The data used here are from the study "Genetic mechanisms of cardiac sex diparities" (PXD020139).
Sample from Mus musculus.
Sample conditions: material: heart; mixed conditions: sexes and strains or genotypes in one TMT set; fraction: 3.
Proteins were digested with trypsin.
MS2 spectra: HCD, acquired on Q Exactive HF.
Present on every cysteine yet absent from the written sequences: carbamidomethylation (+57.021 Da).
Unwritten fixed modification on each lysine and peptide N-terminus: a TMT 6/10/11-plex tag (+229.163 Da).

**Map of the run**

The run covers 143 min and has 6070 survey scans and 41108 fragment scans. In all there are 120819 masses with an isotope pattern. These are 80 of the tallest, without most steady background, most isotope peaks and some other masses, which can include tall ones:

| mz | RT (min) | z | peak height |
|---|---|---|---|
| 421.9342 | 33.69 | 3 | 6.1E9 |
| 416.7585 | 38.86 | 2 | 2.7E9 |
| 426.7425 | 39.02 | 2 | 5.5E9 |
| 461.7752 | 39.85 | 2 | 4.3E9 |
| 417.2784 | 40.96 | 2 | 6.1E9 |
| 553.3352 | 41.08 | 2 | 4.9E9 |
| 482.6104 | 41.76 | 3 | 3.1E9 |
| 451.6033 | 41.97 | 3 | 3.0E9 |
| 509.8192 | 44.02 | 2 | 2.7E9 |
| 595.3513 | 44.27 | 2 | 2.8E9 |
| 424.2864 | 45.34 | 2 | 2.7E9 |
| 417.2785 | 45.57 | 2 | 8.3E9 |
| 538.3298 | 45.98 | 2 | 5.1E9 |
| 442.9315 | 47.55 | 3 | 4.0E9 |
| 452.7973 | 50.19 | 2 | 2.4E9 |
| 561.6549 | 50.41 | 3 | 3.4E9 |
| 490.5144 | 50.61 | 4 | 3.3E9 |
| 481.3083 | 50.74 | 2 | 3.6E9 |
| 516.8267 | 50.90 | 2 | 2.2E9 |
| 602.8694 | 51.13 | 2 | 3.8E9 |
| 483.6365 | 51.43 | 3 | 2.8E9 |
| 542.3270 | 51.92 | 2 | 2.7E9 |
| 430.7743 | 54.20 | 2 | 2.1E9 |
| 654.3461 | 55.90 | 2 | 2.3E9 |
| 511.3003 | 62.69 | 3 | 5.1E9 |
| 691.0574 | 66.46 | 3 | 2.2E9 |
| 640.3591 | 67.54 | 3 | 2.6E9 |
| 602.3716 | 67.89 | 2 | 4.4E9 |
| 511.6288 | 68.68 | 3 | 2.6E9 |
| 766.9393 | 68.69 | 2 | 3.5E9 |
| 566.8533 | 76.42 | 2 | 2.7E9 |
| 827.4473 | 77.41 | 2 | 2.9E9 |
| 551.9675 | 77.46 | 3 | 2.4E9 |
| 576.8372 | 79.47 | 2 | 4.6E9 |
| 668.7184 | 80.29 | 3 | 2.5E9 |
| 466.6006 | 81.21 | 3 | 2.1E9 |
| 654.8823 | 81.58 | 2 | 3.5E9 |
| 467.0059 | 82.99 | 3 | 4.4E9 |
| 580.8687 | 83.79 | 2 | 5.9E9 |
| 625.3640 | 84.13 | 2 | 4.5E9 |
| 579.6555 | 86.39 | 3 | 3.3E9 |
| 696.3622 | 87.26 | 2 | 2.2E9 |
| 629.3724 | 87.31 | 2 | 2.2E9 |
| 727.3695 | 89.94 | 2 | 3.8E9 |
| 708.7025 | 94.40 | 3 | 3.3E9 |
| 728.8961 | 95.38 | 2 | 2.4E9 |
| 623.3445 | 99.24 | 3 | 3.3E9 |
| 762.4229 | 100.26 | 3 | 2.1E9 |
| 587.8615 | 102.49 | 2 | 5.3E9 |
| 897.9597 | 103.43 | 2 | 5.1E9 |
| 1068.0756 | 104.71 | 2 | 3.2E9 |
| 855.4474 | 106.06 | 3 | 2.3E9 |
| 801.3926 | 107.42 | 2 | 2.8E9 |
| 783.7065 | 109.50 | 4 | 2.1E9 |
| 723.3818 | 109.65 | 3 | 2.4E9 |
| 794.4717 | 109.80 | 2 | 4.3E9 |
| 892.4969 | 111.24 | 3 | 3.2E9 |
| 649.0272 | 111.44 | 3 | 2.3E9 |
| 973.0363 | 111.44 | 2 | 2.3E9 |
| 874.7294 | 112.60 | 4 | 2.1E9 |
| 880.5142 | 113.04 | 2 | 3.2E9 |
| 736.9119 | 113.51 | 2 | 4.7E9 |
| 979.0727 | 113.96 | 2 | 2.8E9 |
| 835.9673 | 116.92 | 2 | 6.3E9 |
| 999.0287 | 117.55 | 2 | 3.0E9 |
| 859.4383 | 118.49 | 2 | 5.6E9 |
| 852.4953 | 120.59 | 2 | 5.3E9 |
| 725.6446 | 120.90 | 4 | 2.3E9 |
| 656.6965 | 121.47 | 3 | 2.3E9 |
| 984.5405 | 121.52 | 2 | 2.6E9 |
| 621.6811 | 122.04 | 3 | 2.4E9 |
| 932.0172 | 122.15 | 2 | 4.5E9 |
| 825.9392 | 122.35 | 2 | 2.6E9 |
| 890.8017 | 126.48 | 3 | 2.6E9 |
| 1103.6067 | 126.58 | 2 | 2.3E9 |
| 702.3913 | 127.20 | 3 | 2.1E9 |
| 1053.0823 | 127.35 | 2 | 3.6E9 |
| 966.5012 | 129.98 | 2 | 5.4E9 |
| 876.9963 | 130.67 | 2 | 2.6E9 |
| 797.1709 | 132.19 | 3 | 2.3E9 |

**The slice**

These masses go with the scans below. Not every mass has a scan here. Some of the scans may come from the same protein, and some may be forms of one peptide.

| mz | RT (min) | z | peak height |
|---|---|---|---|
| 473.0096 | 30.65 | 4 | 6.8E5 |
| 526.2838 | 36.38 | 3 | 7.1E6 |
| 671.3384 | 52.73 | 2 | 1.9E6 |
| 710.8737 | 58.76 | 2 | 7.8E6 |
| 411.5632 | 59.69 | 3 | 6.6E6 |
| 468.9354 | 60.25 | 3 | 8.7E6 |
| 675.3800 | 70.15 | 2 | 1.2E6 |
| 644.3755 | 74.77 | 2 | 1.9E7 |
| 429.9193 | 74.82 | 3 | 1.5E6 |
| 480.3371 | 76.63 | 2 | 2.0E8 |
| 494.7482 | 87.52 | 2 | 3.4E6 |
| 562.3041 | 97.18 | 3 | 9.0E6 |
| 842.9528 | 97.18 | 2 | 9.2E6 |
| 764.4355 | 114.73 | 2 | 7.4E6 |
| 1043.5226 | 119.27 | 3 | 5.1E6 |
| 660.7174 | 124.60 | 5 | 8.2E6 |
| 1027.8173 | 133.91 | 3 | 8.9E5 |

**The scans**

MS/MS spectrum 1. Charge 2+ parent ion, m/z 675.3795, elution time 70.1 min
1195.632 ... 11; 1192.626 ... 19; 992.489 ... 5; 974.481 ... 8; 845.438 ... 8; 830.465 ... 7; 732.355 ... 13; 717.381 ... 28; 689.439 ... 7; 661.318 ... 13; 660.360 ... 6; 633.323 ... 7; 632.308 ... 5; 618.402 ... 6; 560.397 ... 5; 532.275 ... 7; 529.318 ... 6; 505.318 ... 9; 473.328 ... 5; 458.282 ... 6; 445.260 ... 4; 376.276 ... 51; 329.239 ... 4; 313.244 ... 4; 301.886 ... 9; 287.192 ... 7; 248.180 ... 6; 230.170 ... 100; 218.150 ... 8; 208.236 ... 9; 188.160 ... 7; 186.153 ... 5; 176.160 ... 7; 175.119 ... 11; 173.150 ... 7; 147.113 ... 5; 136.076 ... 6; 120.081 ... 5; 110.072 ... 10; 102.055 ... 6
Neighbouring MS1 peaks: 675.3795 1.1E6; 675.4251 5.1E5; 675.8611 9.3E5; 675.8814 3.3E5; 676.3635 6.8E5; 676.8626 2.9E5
Plausible peptides:
1. GMNEALEK | confident
From: Neurofilament light polypeptide (Nefl, P08551)
Peak annotations: 376.276 y1, 505.318 y2, 618.402 y3, 689.439 y4, 287.192 b1, 532.275 b3, 661.318 b4, 732.355 b5, 845.438 b6, 974.481 b7, 633.323 a4, 102.055 Imm-E, 230.170 whole tag

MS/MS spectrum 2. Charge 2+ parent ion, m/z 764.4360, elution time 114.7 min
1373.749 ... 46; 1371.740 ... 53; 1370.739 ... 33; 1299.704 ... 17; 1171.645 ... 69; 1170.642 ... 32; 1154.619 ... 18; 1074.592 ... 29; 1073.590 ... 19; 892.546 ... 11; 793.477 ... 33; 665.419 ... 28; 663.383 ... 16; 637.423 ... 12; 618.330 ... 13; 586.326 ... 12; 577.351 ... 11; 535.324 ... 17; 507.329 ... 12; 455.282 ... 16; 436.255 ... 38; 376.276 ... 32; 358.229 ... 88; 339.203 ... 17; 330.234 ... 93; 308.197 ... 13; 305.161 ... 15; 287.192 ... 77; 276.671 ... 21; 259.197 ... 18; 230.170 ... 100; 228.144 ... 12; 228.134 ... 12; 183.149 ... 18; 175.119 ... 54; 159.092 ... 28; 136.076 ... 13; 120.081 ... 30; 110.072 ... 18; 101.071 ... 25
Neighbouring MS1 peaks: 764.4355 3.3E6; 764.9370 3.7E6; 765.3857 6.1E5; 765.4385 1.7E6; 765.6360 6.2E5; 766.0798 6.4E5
Plausible peptides:
1. GAPPLQVQWFR | confident
From: Palladin (Palld, Q9ET54)
Peak annotations: 175.119 y1, 1073.590 y8, 1170.642 y9, 287.192 b1, 358.229 b2, 455.282 b3, 665.419 b5, 793.477 b6, 892.546 b7, 305.161 y2-NH3, 259.197 a1, 330.234 a2, 637.423 a5, 228.134 int(QV), 308.197 int(PPL), 339.203 int(PLQ), 436.255 int(PPLQ), 535.324 int(PPLQV), 663.383 int(PPLQVQ), 101.071 Imm-Q, 120.081 Imm-F, 159.092 Imm-W, 230.170 whole tag

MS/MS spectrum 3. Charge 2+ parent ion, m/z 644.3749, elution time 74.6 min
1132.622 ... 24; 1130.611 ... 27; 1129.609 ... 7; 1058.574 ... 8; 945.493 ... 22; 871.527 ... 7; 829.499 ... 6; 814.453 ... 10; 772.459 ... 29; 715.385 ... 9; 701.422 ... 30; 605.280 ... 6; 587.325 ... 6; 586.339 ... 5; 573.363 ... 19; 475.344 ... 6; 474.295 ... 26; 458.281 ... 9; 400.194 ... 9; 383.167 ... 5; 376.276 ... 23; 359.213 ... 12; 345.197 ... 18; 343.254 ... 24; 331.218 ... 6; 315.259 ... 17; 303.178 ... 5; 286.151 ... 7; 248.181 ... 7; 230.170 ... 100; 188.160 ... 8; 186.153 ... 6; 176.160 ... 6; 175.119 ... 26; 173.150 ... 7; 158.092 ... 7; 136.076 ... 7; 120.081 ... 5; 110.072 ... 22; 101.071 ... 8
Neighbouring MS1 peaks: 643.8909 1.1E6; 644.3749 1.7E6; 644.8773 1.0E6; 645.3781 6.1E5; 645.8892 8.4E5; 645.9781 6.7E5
Plausible peptides:
1. LMVQAVNQR | confident
From: Palladin (Palld, Q9ET54)
Peak annotations: 175.119 y1, 303.178 y2, 587.325 y5, 715.385 y6, 814.453 y7, 945.493 y8, 343.254 b1, 474.295 b2, 573.363 b3, 701.422 b4, 772.459 b5, 871.527 b6, 158.092 y1-NH3, 286.151 y2-NH3, 400.194 y3-NH3, 315.259 a1, 101.071 Imm-Q, 230.170 whole tag

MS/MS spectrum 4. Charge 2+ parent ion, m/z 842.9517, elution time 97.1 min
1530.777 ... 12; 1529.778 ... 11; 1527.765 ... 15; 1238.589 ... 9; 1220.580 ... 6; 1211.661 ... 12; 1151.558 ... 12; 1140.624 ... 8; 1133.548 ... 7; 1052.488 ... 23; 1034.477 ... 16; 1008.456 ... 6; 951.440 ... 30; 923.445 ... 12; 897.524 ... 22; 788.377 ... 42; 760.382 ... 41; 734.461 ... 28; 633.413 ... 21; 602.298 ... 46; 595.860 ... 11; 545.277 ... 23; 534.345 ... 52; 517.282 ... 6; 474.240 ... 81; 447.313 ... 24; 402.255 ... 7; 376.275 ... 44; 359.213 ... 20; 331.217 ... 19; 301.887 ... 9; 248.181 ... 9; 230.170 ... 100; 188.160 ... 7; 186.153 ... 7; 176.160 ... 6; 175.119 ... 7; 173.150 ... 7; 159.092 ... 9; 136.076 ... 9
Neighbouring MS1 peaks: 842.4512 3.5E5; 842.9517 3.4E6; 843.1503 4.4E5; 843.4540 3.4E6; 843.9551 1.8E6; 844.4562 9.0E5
Plausible peptides:
1. EDAGWYTVSAK | confident
From: Palladin (Palld, Q9ET54)
Peak annotations: 376.275 y1, 447.313 y2, 534.345 y3, 633.413 y4, 734.461 y5, 897.524 y6, 1140.624 y8, 1211.661 y9, 359.213 b1, 474.240 b2, 545.277 b3, 602.298 b4, 788.377 b5, 951.440 b6, 1052.488 b7, 1151.558 b8, 1238.589 b9, 1034.477 b7-H2O, 1133.548 b8-H2O, 1220.580 b9-H2O, 331.217 a1, 517.282 a3, 760.382 a5, 923.445 a6, 136.076 Imm-Y, 159.092 Imm-W, 230.170 whole tag

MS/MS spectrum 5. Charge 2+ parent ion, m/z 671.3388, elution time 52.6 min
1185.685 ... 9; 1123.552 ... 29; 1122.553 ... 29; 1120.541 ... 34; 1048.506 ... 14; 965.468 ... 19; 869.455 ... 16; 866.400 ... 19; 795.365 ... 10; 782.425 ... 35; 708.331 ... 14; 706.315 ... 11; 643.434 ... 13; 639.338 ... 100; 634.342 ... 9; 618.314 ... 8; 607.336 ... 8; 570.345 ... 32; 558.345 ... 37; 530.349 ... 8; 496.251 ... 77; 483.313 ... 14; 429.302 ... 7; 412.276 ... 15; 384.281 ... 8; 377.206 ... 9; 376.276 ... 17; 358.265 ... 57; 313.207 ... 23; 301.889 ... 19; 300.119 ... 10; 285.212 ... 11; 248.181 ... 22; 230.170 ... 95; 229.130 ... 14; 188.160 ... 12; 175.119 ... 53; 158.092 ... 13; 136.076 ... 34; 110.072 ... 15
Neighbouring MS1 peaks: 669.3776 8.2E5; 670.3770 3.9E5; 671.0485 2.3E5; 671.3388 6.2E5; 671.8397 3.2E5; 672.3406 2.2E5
Plausible peptides:
1. M(ox)VASPDSYAR | confident
From: Alpha-sarcoglycan (Sgca, P82350)
Peak annotations: 175.119 y1, 496.251 y4, 708.331 y6, 795.365 y7, 866.400 y8, 965.468 y9, 377.206 b1, 634.342 b4, 158.092 y1-NH3, 229.130 y2-NH3, 412.276 b2-CH4SO, 483.313 b3-CH4SO, 570.345 b4-CH4SO, 782.425 b6-CH4SO, 869.455 b7-CH4SO, 639.338 p-CH4SO 2+, 300.119 int(SPD), 136.076 Imm-Y, 230.170 whole tag

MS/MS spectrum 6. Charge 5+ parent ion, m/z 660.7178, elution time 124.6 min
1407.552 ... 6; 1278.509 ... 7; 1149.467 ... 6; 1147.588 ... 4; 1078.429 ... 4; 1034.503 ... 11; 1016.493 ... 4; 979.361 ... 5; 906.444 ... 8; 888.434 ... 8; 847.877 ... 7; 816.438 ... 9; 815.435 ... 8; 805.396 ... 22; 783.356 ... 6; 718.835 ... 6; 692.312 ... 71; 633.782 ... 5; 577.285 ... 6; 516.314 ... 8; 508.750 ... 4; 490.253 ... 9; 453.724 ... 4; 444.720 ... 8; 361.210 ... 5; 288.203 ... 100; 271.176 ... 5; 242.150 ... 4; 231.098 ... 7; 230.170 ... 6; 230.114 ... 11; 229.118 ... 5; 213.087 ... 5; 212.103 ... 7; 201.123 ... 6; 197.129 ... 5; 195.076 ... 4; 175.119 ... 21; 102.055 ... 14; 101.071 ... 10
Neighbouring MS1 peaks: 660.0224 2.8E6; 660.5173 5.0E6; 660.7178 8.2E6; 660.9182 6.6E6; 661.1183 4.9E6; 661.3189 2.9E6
Plausible peptides: not identified

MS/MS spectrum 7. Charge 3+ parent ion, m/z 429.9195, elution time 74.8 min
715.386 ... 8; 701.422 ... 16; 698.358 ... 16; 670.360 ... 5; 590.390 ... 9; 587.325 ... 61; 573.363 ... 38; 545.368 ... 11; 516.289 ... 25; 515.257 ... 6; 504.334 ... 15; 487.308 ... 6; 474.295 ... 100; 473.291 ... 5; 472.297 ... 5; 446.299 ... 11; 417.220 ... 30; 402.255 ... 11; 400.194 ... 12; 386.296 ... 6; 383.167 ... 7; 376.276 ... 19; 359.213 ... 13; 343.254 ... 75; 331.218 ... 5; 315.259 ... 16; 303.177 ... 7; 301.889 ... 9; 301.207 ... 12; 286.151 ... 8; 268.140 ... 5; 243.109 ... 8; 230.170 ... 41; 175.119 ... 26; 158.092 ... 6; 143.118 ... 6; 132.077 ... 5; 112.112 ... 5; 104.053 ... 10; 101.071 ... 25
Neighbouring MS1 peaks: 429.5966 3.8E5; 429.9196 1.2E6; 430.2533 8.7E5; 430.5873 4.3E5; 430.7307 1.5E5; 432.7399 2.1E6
Same neutral mass as scan 3, at another charge and at about the same time. Recurring here: that scan's b1, b2, b3, b4, y1, y2, y5 and y6.
Plausible peptides:
1. LMVQAVNQR | confident
From: Palladin (Palld, Q9ET54)
Peak annotations: 175.119 y1, 303.177 y2, 417.220 y3, 516.289 y4, 587.325 y5, 715.386 y6, 343.254 b1, 474.295 b2, 573.363 b3, 701.422 b4, 158.092 y1-NH3, 286.151 y2-NH3, 400.194 y3-NH3, 698.358 y6-NH3, 315.259 a1, 446.299 a2, 545.368 a3, 243.109 int(NQ), 101.071 Imm-Q, 104.053 Imm-M, 230.170 whole tag

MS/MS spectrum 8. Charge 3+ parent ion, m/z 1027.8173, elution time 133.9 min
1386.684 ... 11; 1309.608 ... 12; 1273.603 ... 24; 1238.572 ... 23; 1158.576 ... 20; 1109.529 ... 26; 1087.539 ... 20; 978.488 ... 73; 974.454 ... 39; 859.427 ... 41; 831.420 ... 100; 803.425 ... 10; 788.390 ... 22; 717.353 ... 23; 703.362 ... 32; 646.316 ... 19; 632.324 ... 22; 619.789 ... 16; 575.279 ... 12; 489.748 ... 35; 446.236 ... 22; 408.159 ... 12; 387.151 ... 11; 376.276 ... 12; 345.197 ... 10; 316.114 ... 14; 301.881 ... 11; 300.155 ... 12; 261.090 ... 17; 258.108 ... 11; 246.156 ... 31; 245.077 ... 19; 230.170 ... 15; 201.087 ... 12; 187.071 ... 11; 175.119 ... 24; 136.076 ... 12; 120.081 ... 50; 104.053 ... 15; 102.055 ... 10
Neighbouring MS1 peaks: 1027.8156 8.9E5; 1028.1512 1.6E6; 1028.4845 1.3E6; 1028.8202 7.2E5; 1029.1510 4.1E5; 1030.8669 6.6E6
Plausible peptides:
1. DWTAQFMEAADEALDALDAAAAEAEAR | confident
From: Melanoma-associated antigen D1 (Maged1, Q9QYH6)
Peak annotations: 175.119 y1, 246.156 y2, 446.236 y4, 575.279 y5, 646.316 y6, 717.353 y7, 788.390 y8, 859.427 y9, 974.454 y10, 1087.539 y11, 1158.576 y12, 1273.603 y13, 1386.684 y14, 345.197 b1, 632.324 b3, 703.362 b4, 831.420 b5, 978.488 b6, 1109.529 b7, 1238.572 b8, 1309.608 b9, 803.425 a5, 187.071 int(AD), 201.087 int(EA), 245.077 int(DE), 258.108 int(AAD), 261.090 int(ME), 300.155 int(ALD), 316.114 int(ADE), 387.151 int(EAAD), 408.159 int(FME), 102.055 Imm-E, 104.053 Imm-M, 120.081 Imm-F, 230.170 whole tag

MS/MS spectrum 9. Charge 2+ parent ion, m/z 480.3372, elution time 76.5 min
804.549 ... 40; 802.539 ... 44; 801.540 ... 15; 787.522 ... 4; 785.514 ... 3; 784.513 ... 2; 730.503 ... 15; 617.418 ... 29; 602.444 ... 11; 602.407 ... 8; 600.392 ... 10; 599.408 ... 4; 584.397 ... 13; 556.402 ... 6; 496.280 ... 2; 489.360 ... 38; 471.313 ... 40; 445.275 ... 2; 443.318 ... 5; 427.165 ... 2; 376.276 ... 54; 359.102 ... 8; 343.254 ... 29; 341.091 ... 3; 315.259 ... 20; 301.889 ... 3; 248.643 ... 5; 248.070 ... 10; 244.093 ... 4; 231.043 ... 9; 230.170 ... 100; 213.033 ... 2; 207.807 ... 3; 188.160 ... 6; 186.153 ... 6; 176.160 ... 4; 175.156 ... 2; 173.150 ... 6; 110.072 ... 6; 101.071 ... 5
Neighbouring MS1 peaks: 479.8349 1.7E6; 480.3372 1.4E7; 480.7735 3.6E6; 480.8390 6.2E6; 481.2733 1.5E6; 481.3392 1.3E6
Plausible peptides: none found

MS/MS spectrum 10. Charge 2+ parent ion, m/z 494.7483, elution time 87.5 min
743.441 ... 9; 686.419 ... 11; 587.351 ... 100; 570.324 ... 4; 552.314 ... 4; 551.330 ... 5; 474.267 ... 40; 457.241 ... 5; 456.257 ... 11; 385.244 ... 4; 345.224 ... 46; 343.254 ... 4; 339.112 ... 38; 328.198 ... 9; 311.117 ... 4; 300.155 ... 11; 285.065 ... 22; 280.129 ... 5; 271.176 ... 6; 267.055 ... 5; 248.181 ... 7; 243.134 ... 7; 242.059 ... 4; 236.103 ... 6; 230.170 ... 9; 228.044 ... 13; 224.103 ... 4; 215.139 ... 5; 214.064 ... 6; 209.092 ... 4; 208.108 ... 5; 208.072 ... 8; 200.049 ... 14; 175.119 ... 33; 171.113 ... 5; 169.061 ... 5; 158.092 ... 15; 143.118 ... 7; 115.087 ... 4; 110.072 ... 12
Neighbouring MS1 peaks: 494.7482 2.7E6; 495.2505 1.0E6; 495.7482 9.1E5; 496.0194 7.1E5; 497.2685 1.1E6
Plausible peptides: none found

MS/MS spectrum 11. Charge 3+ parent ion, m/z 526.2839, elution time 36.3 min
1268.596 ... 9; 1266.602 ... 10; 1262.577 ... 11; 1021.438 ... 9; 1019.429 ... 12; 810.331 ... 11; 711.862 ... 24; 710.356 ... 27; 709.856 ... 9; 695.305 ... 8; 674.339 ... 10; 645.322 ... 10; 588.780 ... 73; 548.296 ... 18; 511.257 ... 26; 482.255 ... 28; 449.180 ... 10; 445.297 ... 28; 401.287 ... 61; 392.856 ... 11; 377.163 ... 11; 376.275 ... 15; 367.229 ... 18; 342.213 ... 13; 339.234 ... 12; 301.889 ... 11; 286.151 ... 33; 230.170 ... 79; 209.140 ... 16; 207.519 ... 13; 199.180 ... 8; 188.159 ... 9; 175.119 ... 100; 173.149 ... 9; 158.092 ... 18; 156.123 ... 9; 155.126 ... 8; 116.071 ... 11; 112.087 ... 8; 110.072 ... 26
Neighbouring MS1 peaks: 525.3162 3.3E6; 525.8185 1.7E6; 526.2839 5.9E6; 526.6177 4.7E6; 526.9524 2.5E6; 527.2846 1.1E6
Plausible peptides: unassigned

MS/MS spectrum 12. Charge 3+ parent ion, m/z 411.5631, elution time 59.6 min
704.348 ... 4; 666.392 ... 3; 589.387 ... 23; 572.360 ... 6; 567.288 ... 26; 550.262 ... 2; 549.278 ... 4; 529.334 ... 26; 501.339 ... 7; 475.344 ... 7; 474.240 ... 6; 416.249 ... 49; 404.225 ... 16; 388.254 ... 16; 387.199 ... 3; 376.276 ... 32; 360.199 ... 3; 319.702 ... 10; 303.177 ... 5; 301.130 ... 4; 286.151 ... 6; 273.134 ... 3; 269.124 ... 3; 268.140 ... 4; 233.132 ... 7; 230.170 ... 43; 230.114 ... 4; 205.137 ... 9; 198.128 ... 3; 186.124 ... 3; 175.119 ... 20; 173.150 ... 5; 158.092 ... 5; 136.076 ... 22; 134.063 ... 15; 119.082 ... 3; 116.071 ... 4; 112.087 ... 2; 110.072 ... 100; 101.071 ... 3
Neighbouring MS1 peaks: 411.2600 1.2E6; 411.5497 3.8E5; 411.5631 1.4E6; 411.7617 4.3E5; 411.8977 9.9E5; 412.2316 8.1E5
Plausible peptides:
1. WLHYTQR | confident
From: Alpha-sarcoglycan (Sgca, P82350)
Peak annotations: 175.119 y1, 303.177 y2, 404.225 y3, 567.288 y4, 704.348 y5, 416.249 b1, 529.334 b2, 666.392 b3, 158.092 y1-NH3, 286.151 y2-NH3, 387.199 y3-NH3, 549.278 y4-H2O, 550.262 y4-NH3, 388.254 a1, 501.339 a2, 230.114 int(TQ), 273.134 int(HY-CO), 301.130 int(HY), 101.071 Imm-Q, 110.072 Imm-H, 112.087 Imm-R-NH3, 136.076 Imm-Y, 230.170 whole tag

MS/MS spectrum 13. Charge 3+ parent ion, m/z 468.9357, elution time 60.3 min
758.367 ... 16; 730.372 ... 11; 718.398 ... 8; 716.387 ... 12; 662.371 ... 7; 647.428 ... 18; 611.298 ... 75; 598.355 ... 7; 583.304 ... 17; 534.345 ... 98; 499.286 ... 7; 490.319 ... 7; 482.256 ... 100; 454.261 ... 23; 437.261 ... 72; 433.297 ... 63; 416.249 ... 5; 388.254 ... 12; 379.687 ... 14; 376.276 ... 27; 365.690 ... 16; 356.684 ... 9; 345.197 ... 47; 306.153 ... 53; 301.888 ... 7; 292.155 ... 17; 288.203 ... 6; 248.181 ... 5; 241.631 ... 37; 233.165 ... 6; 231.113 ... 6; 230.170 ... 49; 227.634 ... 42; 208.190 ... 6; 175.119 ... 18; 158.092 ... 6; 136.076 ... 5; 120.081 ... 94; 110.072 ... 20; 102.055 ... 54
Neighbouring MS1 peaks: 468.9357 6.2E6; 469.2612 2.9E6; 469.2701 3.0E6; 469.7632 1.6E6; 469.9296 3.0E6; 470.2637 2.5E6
Plausible peptides:
1. DHEFITGK | confident
From: Nuclear autoantigen Sp-100 (Sp100, O35892)
Peak annotations: 376.276 y1, 433.297 y2, 534.345 y3, 647.428 y4, 345.197 b1, 482.256 b2, 241.631 b2 2+, 611.298 b3, 306.153 b3 2+, 758.367 b4, 379.687 b4 2+, 454.261 a2, 583.304 a3, 730.372 a4, 102.055 Imm-E, 110.072 Imm-H, 120.081 Imm-F, 230.170 whole tag

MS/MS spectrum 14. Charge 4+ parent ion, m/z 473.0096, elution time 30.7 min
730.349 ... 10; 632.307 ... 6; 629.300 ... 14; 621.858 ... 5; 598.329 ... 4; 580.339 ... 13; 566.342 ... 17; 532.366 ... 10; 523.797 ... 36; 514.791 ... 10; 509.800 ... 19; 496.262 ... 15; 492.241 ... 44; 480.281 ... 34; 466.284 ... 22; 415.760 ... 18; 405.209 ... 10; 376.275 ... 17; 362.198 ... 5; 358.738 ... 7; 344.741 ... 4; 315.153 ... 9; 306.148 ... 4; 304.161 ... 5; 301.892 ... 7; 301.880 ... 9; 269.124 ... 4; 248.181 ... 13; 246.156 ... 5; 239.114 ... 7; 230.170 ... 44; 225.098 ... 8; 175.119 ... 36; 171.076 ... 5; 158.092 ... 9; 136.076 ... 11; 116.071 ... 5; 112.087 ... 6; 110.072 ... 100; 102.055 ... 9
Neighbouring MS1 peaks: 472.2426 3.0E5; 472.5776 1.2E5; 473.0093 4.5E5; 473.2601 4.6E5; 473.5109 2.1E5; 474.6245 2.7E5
Plausible peptides:
1. KENESLTHSTER | confident
From: Palladin (Palld, Q9ET54)
Peak annotations: 175.119 y1, 304.161 y2, 405.209 y3, 492.241 y4, 629.300 y5, 315.153 y5 2+, 730.349 y6, 358.738 b2 2+, 415.760 b3 2+, 480.281 b4 2+, 523.797 b5 2+, 580.339 b6 2+, 158.092 y1-NH3, 306.148 y5-H2O 2+, 514.791 b5-H2O 2+, 621.858 b7-H2O 2+, 225.098 int(HS), 239.114 int(TH), 102.055 Imm-E, 110.072 Imm-H, 112.087 Imm-R-NH3, 230.170 whole tag

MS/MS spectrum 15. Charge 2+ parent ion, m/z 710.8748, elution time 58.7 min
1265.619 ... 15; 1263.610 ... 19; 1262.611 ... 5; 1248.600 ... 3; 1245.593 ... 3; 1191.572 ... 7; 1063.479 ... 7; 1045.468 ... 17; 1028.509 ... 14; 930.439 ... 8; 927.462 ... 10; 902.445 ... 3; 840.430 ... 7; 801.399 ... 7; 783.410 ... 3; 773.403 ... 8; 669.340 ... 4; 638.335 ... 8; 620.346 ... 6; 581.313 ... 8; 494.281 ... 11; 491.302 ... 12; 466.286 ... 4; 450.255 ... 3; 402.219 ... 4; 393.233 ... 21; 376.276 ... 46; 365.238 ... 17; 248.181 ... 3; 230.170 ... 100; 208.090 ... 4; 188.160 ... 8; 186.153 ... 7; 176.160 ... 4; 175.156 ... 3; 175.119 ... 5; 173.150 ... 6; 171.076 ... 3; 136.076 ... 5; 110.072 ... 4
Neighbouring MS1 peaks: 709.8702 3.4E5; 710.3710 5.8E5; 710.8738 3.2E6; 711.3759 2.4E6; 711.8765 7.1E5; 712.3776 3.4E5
Plausible peptides:
1. TYSSDFDK | unlikely
2. YTSSDFDK | unlikely
From: RIKEN cDNA 2810408A11 gene (2810408A11Rik, Q6NSU2), if the peptide is right
Peak annotations under the best match: 376.276 y1, 491.302 y2, 840.430 y5, 927.462 y6, 494.281 b2, 581.313 b3, 930.439 b6, 1045.468 b7, 466.286 a2, 902.445 a6, 136.076 Imm-Y, 230.170 whole tag

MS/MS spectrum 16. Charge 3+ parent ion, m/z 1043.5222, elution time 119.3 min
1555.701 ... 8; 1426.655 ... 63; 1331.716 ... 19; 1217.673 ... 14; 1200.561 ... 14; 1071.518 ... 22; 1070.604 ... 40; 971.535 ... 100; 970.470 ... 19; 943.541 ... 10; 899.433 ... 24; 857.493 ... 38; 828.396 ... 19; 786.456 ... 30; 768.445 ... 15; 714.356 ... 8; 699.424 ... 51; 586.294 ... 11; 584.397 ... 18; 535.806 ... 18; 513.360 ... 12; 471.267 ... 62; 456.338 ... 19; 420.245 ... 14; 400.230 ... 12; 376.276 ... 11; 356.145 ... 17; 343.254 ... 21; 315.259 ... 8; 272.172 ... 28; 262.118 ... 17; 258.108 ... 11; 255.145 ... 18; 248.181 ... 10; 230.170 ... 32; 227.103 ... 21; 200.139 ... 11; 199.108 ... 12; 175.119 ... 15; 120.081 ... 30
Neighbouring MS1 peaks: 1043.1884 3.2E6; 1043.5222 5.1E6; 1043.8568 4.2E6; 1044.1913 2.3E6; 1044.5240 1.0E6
Plausible peptides:
1. LLGADSANVFNIQEPEETAANQDAGAPR as its M+1 isotope | confident
From: Palladin (Palld, Q9ET54)
Peak annotations: 175.119 y1, 272.172 y2, 400.230 y4, 471.267 y5, 586.294 y6, 714.356 y7, 828.396 y8, 899.433 y9, 970.470 y10, 1071.518 y11, 1200.561 y12, 1426.655 y14, 1555.701 y15, 343.254 b1, 456.338 b2, 513.360 b3, 584.397 b4, 699.424 b5, 786.456 b6, 857.493 b7, 971.535 b8, 1070.604 b9, 1217.673 b10, 1331.716 b11, 255.145 y2-NH3, 768.445 b6-H2O, 315.259 a1, 943.541 a8, 199.108 int(EP-CO), 227.103 int(EP), 258.108 int(QE), 262.118 int(FN), 356.145 int(EPE), 120.081 Imm-F, 230.170 whole tag

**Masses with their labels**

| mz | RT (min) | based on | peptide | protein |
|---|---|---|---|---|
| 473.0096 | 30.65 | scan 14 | KENESLTHSTER | Palld |
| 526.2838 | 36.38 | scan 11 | not assigned | - |
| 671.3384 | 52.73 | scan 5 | M(ox)VASPDSYAR | Sgca |
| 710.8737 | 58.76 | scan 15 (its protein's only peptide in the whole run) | TYSSDFDK (only a guess) | RIKEN cDNA 2810408A11 gene (Q6NSU2), if the peptide is right (rests on one peptide) |
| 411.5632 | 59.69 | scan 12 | WLHYTQR | Sgca |
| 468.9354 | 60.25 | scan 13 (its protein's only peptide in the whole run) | DHEFITGK | Sp100 (rests on one peptide) |
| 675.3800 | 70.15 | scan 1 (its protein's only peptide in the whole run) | GMNEALEK | Nefl (rests on one peptide) |
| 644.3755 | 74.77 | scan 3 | LMVQAVNQR | Palld |
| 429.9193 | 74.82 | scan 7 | LMVQAVNQR | Palld |
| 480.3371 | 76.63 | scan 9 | not assigned | - |
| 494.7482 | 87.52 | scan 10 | not assigned | - |
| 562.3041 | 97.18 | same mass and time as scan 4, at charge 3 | EDAGWYTVSAK | Palld |
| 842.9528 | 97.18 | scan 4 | EDAGWYTVSAK | Palld |
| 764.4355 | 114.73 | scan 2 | GAPPLQVQWFR | Palld |
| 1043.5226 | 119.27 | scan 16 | LLGADSANVFNIQEPEETAANQDAGAPR as its M+1 isotope | Palld |
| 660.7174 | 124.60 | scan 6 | not assigned | - |
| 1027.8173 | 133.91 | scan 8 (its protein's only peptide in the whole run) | DWTAQFMEAADEALDALDAAAAEAEAR | Maged1 (rests on one peptide) |

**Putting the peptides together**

- Scans 2, 3, 4, 7, 14 and 16: 5 peptides of Palladin (Palld, Q9ET54). These scans cover residues 473-483, 944-971, 1115-1123, 1294-1305 and 1326-1336 of its 1408 residues.
- Scans 5 and 12: 2 peptides of Alpha-sarcoglycan (Sgca, P82350). These scans cover residues 75-81 and 212-221 of its 387 residues.